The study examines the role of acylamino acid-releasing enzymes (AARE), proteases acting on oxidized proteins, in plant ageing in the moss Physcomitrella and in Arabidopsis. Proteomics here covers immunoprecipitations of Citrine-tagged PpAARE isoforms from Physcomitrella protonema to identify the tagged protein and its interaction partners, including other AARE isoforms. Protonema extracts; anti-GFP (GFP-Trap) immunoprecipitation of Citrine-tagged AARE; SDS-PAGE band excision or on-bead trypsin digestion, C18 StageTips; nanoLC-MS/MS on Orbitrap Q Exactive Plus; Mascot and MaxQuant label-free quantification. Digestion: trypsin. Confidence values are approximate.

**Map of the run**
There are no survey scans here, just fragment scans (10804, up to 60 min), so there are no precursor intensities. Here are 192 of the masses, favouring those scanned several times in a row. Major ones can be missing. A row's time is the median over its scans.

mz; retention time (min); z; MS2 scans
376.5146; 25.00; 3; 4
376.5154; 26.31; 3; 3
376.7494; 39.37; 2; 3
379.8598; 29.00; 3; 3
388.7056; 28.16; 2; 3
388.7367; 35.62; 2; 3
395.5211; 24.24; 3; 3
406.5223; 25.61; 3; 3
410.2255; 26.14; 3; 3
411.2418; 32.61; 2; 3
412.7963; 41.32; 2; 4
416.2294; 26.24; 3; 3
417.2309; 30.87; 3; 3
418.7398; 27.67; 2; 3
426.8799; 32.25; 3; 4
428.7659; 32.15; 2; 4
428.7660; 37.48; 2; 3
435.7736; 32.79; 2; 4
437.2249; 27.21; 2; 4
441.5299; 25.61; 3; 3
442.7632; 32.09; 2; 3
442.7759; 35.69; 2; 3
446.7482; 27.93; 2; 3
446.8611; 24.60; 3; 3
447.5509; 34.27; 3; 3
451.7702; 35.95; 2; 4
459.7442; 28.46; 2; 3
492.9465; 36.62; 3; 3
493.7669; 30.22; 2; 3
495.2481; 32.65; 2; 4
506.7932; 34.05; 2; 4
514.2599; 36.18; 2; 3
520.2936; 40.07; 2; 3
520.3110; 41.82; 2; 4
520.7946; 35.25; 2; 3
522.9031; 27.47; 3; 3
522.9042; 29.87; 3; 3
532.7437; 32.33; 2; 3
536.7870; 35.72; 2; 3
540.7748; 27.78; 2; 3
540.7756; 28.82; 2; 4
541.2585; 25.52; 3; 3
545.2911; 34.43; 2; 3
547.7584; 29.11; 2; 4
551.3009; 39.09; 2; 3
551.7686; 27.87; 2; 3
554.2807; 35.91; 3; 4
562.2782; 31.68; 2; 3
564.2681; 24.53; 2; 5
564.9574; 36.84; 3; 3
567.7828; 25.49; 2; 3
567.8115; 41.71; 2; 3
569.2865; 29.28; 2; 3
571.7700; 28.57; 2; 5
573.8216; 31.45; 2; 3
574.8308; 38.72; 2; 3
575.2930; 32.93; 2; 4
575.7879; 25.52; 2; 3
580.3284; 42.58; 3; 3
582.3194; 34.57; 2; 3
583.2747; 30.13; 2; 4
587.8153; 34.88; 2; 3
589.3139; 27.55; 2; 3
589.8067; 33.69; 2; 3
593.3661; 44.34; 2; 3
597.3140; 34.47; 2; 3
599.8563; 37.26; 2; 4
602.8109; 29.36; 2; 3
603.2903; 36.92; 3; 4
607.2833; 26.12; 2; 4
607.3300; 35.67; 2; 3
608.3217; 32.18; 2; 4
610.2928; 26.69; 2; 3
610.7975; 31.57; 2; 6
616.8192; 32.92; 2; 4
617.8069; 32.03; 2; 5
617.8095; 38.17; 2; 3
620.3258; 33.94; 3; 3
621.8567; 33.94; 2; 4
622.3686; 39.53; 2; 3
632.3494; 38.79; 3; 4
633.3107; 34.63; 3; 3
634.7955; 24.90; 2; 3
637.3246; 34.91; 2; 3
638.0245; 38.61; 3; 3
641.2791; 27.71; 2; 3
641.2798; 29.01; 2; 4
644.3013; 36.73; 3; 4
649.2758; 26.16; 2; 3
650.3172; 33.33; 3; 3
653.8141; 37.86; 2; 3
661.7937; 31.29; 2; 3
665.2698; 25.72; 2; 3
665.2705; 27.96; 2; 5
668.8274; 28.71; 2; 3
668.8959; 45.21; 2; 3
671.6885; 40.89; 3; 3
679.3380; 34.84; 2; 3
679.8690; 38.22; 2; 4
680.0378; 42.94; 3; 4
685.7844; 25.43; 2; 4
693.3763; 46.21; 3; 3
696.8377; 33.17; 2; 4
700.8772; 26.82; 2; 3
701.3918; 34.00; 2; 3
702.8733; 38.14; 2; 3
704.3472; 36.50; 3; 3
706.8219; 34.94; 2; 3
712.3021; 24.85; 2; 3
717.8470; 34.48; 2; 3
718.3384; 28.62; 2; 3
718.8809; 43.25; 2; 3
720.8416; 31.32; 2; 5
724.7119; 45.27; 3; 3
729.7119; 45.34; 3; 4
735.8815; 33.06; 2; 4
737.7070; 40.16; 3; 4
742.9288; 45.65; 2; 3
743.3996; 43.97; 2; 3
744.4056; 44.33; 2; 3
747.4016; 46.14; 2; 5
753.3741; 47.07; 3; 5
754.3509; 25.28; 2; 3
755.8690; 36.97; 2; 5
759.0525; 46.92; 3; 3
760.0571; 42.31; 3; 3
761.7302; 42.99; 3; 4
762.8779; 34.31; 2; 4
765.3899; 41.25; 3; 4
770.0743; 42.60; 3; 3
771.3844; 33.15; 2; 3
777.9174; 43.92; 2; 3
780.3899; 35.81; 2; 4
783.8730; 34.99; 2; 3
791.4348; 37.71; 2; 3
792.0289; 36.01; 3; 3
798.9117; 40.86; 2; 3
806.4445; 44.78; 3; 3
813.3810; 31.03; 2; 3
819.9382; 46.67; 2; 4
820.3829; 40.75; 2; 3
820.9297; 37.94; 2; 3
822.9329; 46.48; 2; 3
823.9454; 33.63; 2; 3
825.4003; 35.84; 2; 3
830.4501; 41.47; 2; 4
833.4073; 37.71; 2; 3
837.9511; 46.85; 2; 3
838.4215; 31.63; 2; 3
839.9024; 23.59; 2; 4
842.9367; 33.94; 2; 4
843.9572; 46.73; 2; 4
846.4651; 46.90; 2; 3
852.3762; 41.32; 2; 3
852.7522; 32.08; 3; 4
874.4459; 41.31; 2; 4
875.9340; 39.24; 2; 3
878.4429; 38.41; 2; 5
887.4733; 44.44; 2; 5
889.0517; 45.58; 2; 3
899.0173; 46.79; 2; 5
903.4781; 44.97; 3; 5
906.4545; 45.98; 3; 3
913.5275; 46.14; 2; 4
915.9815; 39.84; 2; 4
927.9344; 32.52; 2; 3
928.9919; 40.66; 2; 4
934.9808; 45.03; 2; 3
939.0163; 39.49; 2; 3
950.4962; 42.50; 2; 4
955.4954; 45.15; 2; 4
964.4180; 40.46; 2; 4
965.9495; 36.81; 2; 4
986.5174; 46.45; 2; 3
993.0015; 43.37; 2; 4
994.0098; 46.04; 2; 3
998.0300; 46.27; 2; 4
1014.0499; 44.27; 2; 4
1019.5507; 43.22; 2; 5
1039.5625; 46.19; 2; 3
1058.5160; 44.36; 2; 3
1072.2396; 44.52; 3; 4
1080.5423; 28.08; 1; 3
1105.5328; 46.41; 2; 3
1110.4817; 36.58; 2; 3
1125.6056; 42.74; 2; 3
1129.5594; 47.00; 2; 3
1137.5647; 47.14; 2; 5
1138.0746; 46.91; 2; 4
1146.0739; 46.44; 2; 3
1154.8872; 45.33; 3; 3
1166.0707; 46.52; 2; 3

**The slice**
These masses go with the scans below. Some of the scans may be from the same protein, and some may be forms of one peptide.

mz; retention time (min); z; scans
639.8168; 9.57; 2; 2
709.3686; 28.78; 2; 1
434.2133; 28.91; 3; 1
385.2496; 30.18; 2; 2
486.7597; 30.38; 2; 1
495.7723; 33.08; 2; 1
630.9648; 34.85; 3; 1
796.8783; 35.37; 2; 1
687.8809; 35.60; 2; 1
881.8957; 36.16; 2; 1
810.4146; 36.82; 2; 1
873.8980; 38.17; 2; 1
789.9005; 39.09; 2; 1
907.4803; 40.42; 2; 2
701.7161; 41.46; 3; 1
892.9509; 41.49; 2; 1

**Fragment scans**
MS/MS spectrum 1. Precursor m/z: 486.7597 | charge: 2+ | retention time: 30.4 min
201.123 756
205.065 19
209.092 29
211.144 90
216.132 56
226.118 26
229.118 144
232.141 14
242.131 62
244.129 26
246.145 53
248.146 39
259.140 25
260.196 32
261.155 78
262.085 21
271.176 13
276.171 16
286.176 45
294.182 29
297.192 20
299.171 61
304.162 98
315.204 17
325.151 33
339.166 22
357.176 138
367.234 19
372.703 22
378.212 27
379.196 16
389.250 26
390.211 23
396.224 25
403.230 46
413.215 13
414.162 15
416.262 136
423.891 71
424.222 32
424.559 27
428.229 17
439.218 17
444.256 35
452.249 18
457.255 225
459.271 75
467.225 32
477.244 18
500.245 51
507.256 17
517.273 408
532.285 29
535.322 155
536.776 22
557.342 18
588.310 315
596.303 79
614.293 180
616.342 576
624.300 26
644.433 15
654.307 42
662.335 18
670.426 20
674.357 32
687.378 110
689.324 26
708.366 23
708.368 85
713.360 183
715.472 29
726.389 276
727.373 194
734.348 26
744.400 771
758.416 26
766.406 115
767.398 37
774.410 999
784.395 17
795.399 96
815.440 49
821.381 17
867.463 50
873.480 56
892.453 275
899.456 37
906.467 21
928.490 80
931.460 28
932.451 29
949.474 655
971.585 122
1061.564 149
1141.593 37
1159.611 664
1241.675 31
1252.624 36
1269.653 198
Assignment: DIQVNVER - 0.99
From: Plastid ribosomal protein S16 (LOC112288211, A0A2K1JUP4, Physcomitrium patens)
Fragment annotation:
304.162 → y2
403.230 → y3
517.273 → y4
259.140 → y4++
616.342 → y5
744.400 → y6
372.703 → y6++
229.118 → b2
357.176 → b3
500.245 → y4-NH3
726.389 → y6-H2O
727.373 → y6-NH3
339.166 → b3-H2O
439.218 → b4-NH3
201.123 → a2
Likely also present: VAQPLGPSGDFKNK (3+, m/z 486.60): y2 261.155, b3 299.171, y3 389.250, b4 396.224, y6 708.368, y7 795.399, y8 892.453, y9 949.474, y11 1159.611

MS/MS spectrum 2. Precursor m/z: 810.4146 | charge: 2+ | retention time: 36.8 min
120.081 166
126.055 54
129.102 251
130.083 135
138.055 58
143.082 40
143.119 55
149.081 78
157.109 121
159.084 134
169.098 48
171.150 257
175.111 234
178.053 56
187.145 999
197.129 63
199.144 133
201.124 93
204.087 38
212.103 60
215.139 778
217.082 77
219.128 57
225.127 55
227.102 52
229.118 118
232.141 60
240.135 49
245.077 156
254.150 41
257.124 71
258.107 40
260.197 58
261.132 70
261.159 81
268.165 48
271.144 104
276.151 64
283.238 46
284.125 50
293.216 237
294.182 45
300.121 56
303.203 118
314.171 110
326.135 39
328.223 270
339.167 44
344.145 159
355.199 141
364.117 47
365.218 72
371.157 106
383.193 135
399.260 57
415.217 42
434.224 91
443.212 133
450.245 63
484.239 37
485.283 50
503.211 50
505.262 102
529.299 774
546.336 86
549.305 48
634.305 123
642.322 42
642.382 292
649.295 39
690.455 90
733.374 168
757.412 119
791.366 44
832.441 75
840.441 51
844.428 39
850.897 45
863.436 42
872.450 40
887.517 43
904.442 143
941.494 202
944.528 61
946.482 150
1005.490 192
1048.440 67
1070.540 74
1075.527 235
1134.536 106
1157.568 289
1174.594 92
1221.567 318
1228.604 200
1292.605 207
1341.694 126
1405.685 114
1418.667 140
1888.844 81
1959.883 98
Assignment: TILASETM[Oxidation]DLPEGVK - 0.99
From: a variant or close relative of Large ribosomal subunit protein uL6 alpha-beta domain-containing protein (LOC112292998, A9TUQ5, Physcomitrium patens)
Fragment annotation:
303.203 → y3
529.299 → y5
642.382 → y6
757.412 → y7
904.442 → y8
1005.490 → y9
1134.536 → y10
1221.567 → y11
1292.605 → y12
1405.685 → y13
215.139 → b2
328.223 → b3
399.260 → b4
129.102 → y1-H2O
415.217 → y4-NH3
840.441 → y8-CH4SO
941.494 → y9-CH4SO
1070.540 → y10-CH4SO
1157.568 → y11-CH4SO
1228.604 → y12-CH4SO
1341.694 → y13-CH4SO
197.129 → b2-H2O
187.145 → a2
284.125 → int(PEG)
364.117 → int(TM[Oxidation]D)
383.193 → int(PEGV)

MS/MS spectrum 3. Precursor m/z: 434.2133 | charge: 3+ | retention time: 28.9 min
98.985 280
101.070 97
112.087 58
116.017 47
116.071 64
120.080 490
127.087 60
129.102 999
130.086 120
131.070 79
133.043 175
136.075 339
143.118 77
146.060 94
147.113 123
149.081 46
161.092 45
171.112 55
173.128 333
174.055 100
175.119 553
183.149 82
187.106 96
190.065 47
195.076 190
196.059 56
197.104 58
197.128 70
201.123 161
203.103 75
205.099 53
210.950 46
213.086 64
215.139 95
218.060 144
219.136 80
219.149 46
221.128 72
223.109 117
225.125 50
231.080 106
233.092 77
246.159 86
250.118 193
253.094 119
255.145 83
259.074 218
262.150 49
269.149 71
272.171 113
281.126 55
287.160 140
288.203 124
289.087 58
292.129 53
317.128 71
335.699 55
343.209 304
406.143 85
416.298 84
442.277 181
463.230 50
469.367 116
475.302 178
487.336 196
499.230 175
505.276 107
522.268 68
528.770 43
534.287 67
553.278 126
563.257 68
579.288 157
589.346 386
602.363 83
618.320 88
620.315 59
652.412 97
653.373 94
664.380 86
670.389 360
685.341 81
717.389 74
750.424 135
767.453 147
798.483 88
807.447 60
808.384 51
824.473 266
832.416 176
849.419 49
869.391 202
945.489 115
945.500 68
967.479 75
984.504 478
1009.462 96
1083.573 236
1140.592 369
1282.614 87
Assignment: C[Carbamidomethyl]GVC[Carbamidomethyl]GPPLRER - 0.99
From: Uncharacterized protein (LOC112274184, A0A2K1IRC2, Physcomitrium patens)
Fragment annotation:
175.119 → y1
767.453 → y6
824.473 → y7
984.504 → y8
1083.573 → y9
1140.592 → y10
218.060 → b2
317.128 → b3
653.373 → y5-NH3
750.424 → y6-NH3
807.447 → y7-NH3
967.479 → y8-NH3
133.043 → a1
190.065 → a2
112.087 → Imm-R-NH3
Likely also present: KVEIDDDAKLR (3+, m/z 434.57): y2 288.203, y3 416.298, y4 487.336, y5 602.363, y6 717.389, y7 832.416, y8 945.500

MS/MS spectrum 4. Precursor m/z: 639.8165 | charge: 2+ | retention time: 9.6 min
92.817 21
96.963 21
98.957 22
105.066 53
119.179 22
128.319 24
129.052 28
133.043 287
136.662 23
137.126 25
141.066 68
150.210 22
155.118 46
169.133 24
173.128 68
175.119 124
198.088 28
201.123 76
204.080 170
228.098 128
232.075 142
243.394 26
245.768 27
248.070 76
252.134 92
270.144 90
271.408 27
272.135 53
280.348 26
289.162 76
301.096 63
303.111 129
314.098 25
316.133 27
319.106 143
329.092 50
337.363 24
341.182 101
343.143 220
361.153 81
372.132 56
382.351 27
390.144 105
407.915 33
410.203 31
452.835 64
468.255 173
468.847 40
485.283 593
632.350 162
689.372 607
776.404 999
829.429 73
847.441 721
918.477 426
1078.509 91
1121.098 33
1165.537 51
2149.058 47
Assignment: no confident match

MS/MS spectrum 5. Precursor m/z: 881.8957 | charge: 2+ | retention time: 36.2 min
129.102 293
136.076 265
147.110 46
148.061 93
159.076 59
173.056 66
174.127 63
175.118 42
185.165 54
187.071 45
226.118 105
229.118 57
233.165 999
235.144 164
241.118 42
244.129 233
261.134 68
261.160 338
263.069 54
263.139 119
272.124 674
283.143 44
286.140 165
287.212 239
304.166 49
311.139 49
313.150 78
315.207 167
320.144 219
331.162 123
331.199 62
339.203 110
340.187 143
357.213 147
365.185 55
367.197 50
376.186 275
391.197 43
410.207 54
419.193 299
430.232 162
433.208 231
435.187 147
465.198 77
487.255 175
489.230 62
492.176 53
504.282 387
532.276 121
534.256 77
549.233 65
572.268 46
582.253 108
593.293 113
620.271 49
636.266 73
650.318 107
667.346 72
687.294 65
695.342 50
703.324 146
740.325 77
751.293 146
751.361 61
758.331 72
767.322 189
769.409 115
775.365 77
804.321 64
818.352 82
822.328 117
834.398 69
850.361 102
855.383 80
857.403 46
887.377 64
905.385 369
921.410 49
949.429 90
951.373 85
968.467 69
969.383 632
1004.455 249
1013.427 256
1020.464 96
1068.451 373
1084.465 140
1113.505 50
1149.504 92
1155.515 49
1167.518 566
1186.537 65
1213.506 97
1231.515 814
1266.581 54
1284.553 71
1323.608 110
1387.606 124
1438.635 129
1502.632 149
Assignment: FLDGVYVSDKGTM[Oxidation]DAE - 0.99
From: Large ribosomal subunit protein uL6 alpha-beta domain-containing protein (LOC112292998, A9TUQ5, Physcomitrium patens)
Fragment annotation:
148.061 → y1
767.322 → y7
969.383 → y9
1068.451 → y10
1231.515 → y11
1387.606 → y13
1502.632 → y14
261.160 → b2
376.186 → b3
433.208 → b4
532.276 → b5
695.342 → b6
703.324 → y7-CH4SO
818.352 → y8-CH4SO
905.385 → y9-CH4SO
951.373 → y9-H2O
1004.455 → y10-CH4SO
1167.518 → y11-CH4SO
1213.506 → y11-H2O
1266.581 → y12-CH4SO
1323.608 → y13-CH4SO
1438.635 → y14-CH4SO
233.165 → a2
504.282 → a5
667.346 → a6
272.124 → int(DGV)
286.140 → int(LDG)
313.150 → int(SDK-H2O)
331.162 → int(SDK)
430.232 → int(VSDK)
435.187 → int(DGVY)
465.198 → int(YVSD)
136.076 → Imm-Y

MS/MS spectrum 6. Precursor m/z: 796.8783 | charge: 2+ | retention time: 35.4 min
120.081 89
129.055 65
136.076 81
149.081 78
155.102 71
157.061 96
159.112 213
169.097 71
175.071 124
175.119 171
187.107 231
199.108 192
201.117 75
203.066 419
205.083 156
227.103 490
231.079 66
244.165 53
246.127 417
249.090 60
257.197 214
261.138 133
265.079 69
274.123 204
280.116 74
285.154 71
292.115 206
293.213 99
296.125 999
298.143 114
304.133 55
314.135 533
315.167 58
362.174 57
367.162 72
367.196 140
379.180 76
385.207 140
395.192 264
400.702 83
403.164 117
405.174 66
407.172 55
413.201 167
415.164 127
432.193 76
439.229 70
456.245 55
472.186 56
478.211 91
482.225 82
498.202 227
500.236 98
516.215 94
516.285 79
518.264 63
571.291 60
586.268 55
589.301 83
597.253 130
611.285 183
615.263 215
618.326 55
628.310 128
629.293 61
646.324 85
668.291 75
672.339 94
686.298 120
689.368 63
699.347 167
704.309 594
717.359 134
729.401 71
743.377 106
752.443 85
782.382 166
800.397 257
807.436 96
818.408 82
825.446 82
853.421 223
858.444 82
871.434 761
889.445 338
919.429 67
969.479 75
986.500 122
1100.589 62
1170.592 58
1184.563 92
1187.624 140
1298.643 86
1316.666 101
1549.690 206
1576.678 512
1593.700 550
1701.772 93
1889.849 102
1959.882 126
Assignment: QGVM[Oxidation]TLATAPESVSDA - 0.99
From: Plastid ribosomal protein S16 (LOC112288211, A0A2K1JUP4, Physcomitrium patens)
Fragment annotation:
205.083 → y2
292.115 → y3
478.211 → y5
704.309 → y7
285.154 → b3
432.193 → b4
646.324 → b6
717.359 → b7
818.408 → b8
889.445 → b9
986.500 → b10
686.298 → y7-H2O
415.164 → b4-NH3
516.215 → b5-NH3
628.310 → b6-H2O
629.293 → b6-NH3
699.347 → b7-H2O
800.397 → b8-H2O
825.446 → b9-CH4SO
871.434 → b9-H2O
969.479 → b10-NH3
1184.563 → b12-H2O
618.326 → a6
689.368 → a7
296.125 → int(PES-H2O)
304.133 → int(GVM[Oxidation])
314.135 → int(PES)
362.174 → int(M[Oxidation]TL)
413.201 → int(PESV)
500.236 → int(PESVS)
615.263 → int(PESVSD)

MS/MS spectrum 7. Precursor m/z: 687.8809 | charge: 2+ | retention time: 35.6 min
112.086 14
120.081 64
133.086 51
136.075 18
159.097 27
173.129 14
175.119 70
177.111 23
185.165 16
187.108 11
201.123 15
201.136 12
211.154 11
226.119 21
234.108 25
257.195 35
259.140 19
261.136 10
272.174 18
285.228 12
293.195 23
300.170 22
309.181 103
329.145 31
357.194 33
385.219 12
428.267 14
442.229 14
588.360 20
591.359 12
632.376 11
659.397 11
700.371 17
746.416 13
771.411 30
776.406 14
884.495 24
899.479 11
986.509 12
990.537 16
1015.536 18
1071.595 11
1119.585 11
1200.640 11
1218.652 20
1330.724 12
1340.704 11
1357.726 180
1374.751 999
Assignment: RVEMLNGVSITR - 0.90
From: a variant or close relative of Large ribosomal subunit protein uL6 alpha-beta domain-containing protein (LOC112292998, A9TUQ5, Physcomitrium patens)
Fragment annotation:
175.119 → y1
632.376 → y6
746.416 → y7
990.537 → y9
1119.585 → y10
1218.652 → y11
385.219 → b3
899.479 → b8
986.509 → b9
1200.640 → b11
259.140 → y2-NH3
1374.751 → prec
112.086 → Imm-R-NH3

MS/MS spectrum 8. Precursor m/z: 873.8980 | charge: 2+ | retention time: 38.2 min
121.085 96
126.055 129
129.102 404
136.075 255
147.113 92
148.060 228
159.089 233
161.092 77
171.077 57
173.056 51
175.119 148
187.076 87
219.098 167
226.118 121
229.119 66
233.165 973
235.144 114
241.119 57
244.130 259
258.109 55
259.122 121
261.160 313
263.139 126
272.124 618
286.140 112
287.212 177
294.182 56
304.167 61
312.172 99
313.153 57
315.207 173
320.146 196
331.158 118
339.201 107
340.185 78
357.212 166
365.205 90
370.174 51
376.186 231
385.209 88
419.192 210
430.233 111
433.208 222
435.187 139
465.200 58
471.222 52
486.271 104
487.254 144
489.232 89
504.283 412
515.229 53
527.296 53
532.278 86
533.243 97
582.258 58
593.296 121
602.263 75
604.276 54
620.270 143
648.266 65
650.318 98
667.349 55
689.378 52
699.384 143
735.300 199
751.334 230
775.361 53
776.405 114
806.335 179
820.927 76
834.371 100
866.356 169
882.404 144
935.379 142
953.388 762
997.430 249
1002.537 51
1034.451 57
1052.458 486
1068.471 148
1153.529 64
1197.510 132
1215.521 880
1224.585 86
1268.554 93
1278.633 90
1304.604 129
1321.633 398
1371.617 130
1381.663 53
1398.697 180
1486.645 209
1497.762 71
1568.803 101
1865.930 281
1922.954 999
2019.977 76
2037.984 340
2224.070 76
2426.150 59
Against scan 5, the neutral mass is about 16.00 Da lighter. Shared peaks include that scan's b2, b3, b4, b5 and y1. Moved by the same mass: that scan's y7 to 751.334, y9 to 953.388, y10 to 1052.458, y11 to 1215.521, y13 to 1371.617.
Assignment: FLDGVYVSDKGTMDAE - 0.99
From: Large ribosomal subunit protein uL6 alpha-beta domain-containing protein (LOC112292998, A9TUQ5, Physcomitrium patens)
Fragment annotation:
148.060 → y1
219.098 → y2
751.334 → y7
866.356 → y8
953.388 → y9
1052.458 → y10
1215.521 → y11
1371.617 → y13
1486.645 → y14
261.160 → b2
376.186 → b3
433.208 → b4
532.278 → b5
935.379 → y9-H2O
1034.451 → y10-H2O
1197.510 → y11-H2O
776.405 → b7-H2O
233.165 → a2
504.283 → a5
272.124 → int(DGV)
286.140 → int(LDG)
385.209 → int(LDGV)
430.233 → int(VSDK)
435.187 → int(DGVY)
465.200 → int(YVSD)
136.075 → Imm-Y

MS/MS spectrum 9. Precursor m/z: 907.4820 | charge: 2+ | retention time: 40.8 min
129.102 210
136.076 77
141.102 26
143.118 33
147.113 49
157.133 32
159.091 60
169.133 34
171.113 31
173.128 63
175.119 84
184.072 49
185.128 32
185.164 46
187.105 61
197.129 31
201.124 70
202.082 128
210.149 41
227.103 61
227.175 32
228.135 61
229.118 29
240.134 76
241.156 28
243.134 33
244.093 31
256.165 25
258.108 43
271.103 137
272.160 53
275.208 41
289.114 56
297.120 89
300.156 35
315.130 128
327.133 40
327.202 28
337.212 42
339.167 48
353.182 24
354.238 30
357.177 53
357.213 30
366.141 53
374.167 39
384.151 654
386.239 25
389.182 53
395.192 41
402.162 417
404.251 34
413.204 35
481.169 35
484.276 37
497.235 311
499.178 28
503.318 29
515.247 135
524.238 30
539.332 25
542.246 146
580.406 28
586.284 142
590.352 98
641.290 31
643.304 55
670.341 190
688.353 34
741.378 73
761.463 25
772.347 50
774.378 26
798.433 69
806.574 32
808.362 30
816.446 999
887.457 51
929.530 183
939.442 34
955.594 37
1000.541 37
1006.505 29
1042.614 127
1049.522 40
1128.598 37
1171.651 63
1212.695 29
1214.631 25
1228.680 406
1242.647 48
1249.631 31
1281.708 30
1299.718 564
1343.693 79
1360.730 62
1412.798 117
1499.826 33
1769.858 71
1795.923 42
Assignment: [Acetyl]-ASNSIAGELIPESVEKK - 0.99
From: Uncharacterized protein (LOC112274184, A0A2K1IRC2, Physcomitrium patens)
Fragment annotation:
147.113 → y1
275.208 → y2
404.251 → y3
503.318 → y4
590.352 → y5
816.446 → y7
929.530 → y8
1042.614 → y9
1171.651 → y10
1228.680 → y11
1299.718 → y12
1412.798 → y13
1499.826 → y14
315.130 → b3
402.162 → b4
515.247 → b5
586.284 → b6
643.304 → b7
772.347 → b8
129.102 → y1-H2O
386.239 → y3-H2O
798.433 → y7-H2O
1281.708 → y12-H2O
297.120 → b3-H2O
384.151 → b4-H2O
497.235 → b5-H2O
374.167 → a4
157.133 → int(IA-CO)
173.128 → int(SI-CO)
184.072 → int(SN-H2O)
185.128 → int(IA)
201.124 → int(SI)
202.082 → int(SN)
227.103 → int(PE)
227.175 → int(LI)
229.118 → int(VE)
243.134 → int(EL)
258.108 → int(AGE)
271.103 → int(SNS-H2O)
272.160 → int(SIA)
289.114 → int(SNS)
300.156 → int(GEL)
357.213 → int(VEK)
413.204 → int(PESV)
542.246 → int(PESVE)
670.341 → int(PESVEK)

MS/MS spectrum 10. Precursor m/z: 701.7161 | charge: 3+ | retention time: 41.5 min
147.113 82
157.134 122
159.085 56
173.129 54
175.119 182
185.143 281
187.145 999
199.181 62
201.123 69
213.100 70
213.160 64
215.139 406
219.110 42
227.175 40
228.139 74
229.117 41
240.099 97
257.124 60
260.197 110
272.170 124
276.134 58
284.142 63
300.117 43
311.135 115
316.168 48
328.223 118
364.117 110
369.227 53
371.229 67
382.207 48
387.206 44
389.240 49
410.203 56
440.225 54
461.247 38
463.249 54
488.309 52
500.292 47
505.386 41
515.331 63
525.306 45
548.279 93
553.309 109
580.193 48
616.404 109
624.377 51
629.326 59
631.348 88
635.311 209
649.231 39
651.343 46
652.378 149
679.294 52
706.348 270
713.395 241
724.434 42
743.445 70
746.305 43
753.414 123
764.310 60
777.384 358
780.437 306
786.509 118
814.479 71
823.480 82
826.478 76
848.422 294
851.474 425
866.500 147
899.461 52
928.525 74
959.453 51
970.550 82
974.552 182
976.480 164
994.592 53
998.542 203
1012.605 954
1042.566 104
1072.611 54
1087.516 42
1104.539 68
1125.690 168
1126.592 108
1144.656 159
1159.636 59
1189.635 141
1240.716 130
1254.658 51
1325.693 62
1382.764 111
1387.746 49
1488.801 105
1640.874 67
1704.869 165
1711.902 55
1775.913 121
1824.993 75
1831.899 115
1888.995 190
Assignment: TILASETM[Oxidation]DLPEGIKVEIK - 0.99
From: Large ribosomal subunit protein uL6 alpha-beta domain-containing protein (LOC112292998, A9TUQ5, Physcomitrium patens)
Fragment annotation:
147.113 → y1
260.197 → y2
389.240 → y3
488.309 → y4
616.404 → y5
786.509 → y7
1012.605 → y9
1125.690 → y10
1240.716 → y11
1387.746 → y12
1488.801 → y13
1704.869 → y15
1775.913 → y16
1888.995 → y17
215.139 → b2
328.223 → b3
371.229 → y3-H2O
994.592 → y9-H2O
1640.874 → y15-CH4SO
1711.902 → y16-CH4SO
1824.993 → y17-CH4SO
187.145 → a2
364.117 → int(TM[Oxidation]D)
525.306 → int(PEGIK)
624.377 → int(PEGIKV)

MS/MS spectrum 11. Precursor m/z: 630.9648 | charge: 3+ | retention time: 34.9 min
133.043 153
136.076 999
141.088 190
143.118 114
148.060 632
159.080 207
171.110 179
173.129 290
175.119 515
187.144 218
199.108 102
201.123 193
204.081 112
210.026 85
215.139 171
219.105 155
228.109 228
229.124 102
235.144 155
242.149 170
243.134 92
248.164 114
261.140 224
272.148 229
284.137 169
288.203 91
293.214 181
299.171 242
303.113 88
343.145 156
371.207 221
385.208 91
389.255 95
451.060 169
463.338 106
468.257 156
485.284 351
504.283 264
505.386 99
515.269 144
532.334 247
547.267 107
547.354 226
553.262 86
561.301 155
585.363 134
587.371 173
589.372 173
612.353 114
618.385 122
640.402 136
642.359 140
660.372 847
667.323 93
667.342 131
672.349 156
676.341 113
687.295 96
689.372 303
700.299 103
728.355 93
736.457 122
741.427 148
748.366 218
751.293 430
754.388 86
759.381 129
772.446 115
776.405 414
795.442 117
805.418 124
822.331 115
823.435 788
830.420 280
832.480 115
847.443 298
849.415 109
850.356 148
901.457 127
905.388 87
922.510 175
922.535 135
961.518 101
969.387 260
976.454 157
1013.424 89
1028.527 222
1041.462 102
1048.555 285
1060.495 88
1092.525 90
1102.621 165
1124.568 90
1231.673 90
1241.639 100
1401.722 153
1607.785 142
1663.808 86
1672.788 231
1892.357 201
Against scan 5, this peptide measures about 128.10 Da heavier. Shared peaks include that scan's y1 and y9. Shifted by that mass: scan 5's b2 to 389.255 (b3 here), b3 to 504.283 (b4 here), b4 to 561.301 (b5 here), b5 to 660.372 (b6 here), b6 to 823.435 (b7 here).
Assignment: KFLDGVYVSDKGTM[Oxidation]DAE - 0.99
From: Large ribosomal subunit protein uL6 alpha-beta domain-containing protein (LOC112292998, A9TUQ5, Physcomitrium patens)
Fragment annotation:
148.060 → y1
969.387 → y9
389.255 → b3
504.283 → b4
561.301 → b5
660.372 → b6
823.435 → b7
922.510 → b8
1124.568 → b10
1672.788 → b15
905.388 → y9-CH4SO
272.148 → b5-H2O++
642.359 → b6-H2O
805.418 → b7-H2O
795.442 → a7
385.208 → int(LDGV)
136.076 → Imm-Y

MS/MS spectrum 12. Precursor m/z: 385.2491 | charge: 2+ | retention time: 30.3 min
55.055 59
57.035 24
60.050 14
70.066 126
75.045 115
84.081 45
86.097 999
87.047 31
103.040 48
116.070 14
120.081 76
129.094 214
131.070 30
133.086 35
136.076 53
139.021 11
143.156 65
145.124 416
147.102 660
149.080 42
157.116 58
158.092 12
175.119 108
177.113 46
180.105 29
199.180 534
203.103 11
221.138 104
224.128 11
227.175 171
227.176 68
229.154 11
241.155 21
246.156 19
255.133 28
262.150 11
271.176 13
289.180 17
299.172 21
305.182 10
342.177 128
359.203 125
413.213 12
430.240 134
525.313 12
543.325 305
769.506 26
Assignment: IIIAPSR - 0.99
From: Plastid ribosomal protein S16 (LOC112288211, A0A2K1JUP4, Physcomitrium patens)
Fragment annotation:
175.119 → y1
262.150 → y2
359.203 → y3
430.240 → y4
543.325 → y5
227.175 → b2
158.092 → y1-NH3
342.177 → y3-NH3
413.213 → y4-NH3
525.313 → y5-H2O
199.180 → a2
70.066 → Imm-P
86.097 → Imm-L/I

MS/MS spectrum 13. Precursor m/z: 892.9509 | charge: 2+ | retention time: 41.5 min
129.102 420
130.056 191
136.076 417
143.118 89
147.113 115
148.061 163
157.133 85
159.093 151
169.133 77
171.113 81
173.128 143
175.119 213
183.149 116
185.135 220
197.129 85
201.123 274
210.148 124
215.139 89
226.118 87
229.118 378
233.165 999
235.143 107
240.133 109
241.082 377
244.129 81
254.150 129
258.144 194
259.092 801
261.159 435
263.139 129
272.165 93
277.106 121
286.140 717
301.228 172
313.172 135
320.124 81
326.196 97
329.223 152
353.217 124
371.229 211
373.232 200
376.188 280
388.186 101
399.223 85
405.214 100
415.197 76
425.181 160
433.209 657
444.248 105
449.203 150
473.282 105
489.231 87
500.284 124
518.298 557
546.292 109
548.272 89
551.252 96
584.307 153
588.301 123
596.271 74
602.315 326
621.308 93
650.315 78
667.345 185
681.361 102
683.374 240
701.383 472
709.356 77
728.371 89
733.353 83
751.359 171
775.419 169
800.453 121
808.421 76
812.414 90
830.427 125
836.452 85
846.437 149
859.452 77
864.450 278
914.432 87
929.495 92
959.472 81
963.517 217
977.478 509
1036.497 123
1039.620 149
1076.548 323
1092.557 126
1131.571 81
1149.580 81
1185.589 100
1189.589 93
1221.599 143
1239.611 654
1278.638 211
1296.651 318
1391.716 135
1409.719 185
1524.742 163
Assignment: FLDGIYVSDKGTIVEE - 0.99
From: a variant or close relative of Large ribosomal subunit protein uL6 alpha-beta domain-containing protein (LOC112292998, A9TUQ5, Physcomitrium patens)
Fragment annotation:
148.061 → y1
277.106 → y2
775.419 → y7
977.478 → y9
1076.548 → y10
1239.611 → y11
1524.742 → y14
261.159 → b2
376.188 → b3
433.209 → b4
546.292 → b5
709.356 → b6
808.421 → b7
1296.651 → b12
1409.719 → b13
259.092 → y2-H2O
959.472 → y9-H2O
1221.599 → y11-H2O
415.197 → b4-H2O
1278.638 → b12-H2O
1391.716 → b13-H2O
233.165 → a2
405.214 → a4
518.298 → a5
681.361 → a6
286.140 → int(LDG)
371.229 → int(GTIV)
388.186 → int(SDKG)
399.223 → int(LDGI)
449.203 → int(DGIY)
136.076 → Imm-Y

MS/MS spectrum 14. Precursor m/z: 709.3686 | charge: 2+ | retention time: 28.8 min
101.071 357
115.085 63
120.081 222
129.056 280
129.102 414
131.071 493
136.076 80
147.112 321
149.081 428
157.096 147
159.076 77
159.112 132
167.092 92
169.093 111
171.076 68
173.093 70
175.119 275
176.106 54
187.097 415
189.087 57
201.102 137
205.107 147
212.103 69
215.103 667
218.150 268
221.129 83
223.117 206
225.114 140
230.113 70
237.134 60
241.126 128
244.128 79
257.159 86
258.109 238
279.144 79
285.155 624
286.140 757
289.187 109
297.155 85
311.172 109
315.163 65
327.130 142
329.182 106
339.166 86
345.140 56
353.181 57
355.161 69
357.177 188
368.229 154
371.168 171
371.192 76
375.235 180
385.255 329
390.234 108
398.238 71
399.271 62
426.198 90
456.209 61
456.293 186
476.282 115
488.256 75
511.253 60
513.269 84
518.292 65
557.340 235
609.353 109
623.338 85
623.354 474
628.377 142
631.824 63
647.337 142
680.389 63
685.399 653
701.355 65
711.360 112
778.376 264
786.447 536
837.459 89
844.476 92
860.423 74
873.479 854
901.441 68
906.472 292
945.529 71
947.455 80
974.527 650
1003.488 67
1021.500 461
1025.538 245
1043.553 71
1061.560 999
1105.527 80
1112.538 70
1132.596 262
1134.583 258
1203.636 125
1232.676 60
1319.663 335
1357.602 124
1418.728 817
Assignment: VDAASTSTGATAPIR - 0.99
From: Uncharacterized protein (LOC112274184, A0A2K1IRC2, Physcomitrium patens)
Fragment annotation:
175.119 → y1
385.255 → y3
456.293 → y4
557.340 → y5
628.377 → y6
685.399 → y7
786.447 → y8
873.479 → y9
974.527 → y10
1061.560 → y11
1132.596 → y12
1203.636 → y13
215.103 → b2
286.140 → b3
357.177 → b4
368.229 → y3-NH3
1043.553 → y11-H2O
339.166 → b4-H2O
426.198 → b5-H2O
329.182 → a4
212.103 → int(AAS-H2O)
230.113 → int(AAS)
244.128 → int(ATA)
258.109 → int(DAA)
345.140 → int(DAAS)
Likely also present: VGQIDKMEQTAAK (2+, m/z 709.87): y1 147.112, b2 157.096, y2 218.150, b3 285.155, y3 289.187, y4 390.234, b4 398.238, b5 513.269, y5 518.292, y6 647.337, y7 778.376, b8 901.441, y8 906.472, y9 1021.500, y10 1134.583, y12 1319.663

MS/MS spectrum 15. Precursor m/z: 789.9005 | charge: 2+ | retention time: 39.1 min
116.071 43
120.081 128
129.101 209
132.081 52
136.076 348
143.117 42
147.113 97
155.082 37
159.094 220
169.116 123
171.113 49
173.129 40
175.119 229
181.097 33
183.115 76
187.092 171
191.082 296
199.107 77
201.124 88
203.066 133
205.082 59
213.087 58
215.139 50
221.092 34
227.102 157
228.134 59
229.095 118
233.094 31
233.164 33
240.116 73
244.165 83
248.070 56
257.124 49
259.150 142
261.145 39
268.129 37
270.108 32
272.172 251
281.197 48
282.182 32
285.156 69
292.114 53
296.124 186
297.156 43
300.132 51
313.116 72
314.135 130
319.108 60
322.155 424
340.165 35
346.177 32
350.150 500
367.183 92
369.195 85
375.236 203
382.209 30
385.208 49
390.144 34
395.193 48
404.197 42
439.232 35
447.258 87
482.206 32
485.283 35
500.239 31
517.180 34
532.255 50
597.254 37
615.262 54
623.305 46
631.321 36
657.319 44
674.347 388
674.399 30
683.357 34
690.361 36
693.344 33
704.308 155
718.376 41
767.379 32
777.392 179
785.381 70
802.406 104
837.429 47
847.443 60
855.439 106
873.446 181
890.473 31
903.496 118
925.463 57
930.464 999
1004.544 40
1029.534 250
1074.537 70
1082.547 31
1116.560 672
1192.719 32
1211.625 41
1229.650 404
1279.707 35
Assignment: YWLSVGAQPSDTVR - 0.99
From: Plastid ribosomal protein S16 (LOC112288211, A0A2K1JUP4, Physcomitrium patens)
Fragment annotation:
175.119 → y1
375.236 → y3
674.347 → y6
802.406 → y7
873.446 → y8
930.464 → y9
1029.534 → y10
1116.560 → y11
1229.650 → y12
350.150 → b2
777.392 → b7
657.319 → y6-NH3
785.381 → y7-NH3
855.439 → y8-H2O
532.255 → b4-H2O
631.321 → b5-H2O
322.155 → a2
173.129 → int(LS-CO)
183.115 → int(LS-H2O)
201.124 → int(LS)
203.066 → int(SD)
228.134 → int(VGA)
257.124 → int(GAQ)
297.156 → int(AQP)
500.239 → int(PSDTV)
136.076 → Imm-Y
159.094 → Imm-W

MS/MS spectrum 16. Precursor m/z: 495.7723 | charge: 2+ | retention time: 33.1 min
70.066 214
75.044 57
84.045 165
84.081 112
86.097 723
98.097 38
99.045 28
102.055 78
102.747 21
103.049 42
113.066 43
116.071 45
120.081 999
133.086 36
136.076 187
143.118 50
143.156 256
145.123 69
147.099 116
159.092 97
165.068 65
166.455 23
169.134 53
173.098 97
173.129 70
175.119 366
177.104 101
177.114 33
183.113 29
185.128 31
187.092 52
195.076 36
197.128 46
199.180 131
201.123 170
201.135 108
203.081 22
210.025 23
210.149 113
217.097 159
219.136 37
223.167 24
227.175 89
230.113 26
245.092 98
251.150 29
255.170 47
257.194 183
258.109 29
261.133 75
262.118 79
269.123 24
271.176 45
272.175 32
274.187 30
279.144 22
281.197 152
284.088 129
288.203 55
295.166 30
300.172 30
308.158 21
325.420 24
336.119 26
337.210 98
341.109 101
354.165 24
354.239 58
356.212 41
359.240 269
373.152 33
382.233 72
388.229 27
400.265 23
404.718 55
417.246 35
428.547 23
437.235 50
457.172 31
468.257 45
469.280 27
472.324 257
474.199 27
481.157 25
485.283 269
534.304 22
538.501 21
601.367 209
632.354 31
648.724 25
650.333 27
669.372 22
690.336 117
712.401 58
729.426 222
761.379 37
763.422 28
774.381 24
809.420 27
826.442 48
Assignment: FNQEIALR - 0.99
From: Uncharacterized protein (LOC112274184, A0A2K1IRC2, Physcomitrium patens)
Fragment annotation:
175.119 → y1
288.203 → y2
359.240 → y3
472.324 → y4
601.367 → y5
729.426 → y6
262.118 → b2
271.176 → y2-NH3
712.401 → y6-NH3
356.212 → y6-H2O++
826.442 → y7-NH3
245.092 → b2-NH3
373.152 → b3-NH3
84.045 → Imm-E-H2O
86.097 → Imm-L/I
102.055 → Imm-E
120.081 → Imm-F

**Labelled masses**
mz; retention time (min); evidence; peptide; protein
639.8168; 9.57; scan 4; unassigned; -
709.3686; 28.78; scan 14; VDAASTSTGATAPIR; Uncharacterized protein (A0A2K1IRC2)
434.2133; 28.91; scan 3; C[Carbamidomethyl]GVC[Carbamidomethyl]GPPLRER; Uncharacterized protein (A0A2K1IRC2)
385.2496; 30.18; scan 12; IIIAPSR; Plastid ribosomal protein S16 (A0A2K1JUP4)
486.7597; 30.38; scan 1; DIQVNVER; Plastid ribosomal protein S16 (A0A2K1JUP4)
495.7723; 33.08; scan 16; FNQEIALR; Uncharacterized protein (A0A2K1IRC2)
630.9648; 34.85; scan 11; KFLDGVYVSDKGTM[Oxidation]DAE; Large ribosomal subunit protein uL6 alpha-beta domain-containing protein (A9TUQ5)
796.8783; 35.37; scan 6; QGVM[Oxidation]TLATAPESVSDA; Plastid ribosomal protein S16 (A0A2K1JUP4)
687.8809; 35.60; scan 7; RVEMLNGVSITR; a variant or close relative of Large ribosomal subunit protein uL6 alpha-beta domain-containing protein (A9TUQ5)
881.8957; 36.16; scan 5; FLDGVYVSDKGTM[Oxidation]DAE; Large ribosomal subunit protein uL6 alpha-beta domain-containing protein (A9TUQ5)
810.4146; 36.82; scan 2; TILASETM[Oxidation]DLPEGVK; a variant or close relative of Large ribosomal subunit protein uL6 alpha-beta domain-containing protein (A9TUQ5)
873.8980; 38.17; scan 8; FLDGVYVSDKGTMDAE; Large ribosomal subunit protein uL6 alpha-beta domain-containing protein (A9TUQ5)
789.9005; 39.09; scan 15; YWLSVGAQPSDTVR; Plastid ribosomal protein S16 (A0A2K1JUP4)
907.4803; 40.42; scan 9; [Acetyl]-ASNSIAGELIPESVEKK; Uncharacterized protein (A0A2K1IRC2)
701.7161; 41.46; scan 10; TILASETM[Oxidation]DLPEGIKVEIK; Large ribosomal subunit protein uL6 alpha-beta domain-containing protein (A9TUQ5)
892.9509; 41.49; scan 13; FLDGIYVSDKGTIVEE; a variant or close relative of Large ribosomal subunit protein uL6 alpha-beta domain-containing protein (A9TUQ5)

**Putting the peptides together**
- Scans 1, 6, 12 and 15: 4 peptides of Plastid ribosomal protein S16 (LOC112288211, A0A2K1JUP4, Physcomitrium patens). These scans cover residues 79-85, 110-117, 120-133 and 139-154 of its 154 residues.
- Scans 2, 5, 7, 8, 10, 11 and 13: 6 peptides of Large ribosomal subunit protein uL6 alpha-beta domain-containing protein (LOC112292998, A9TUQ5, Physcomitrium patens) or of its close relatives.
- Scans 3, 9, 14 and 16: 4 peptides of Uncharacterized protein (LOC112274184, A0A2K1IRC2, Physcomitrium patens). These scans cover residues 2-18, 172-190 and 291-305 of its 387 residues.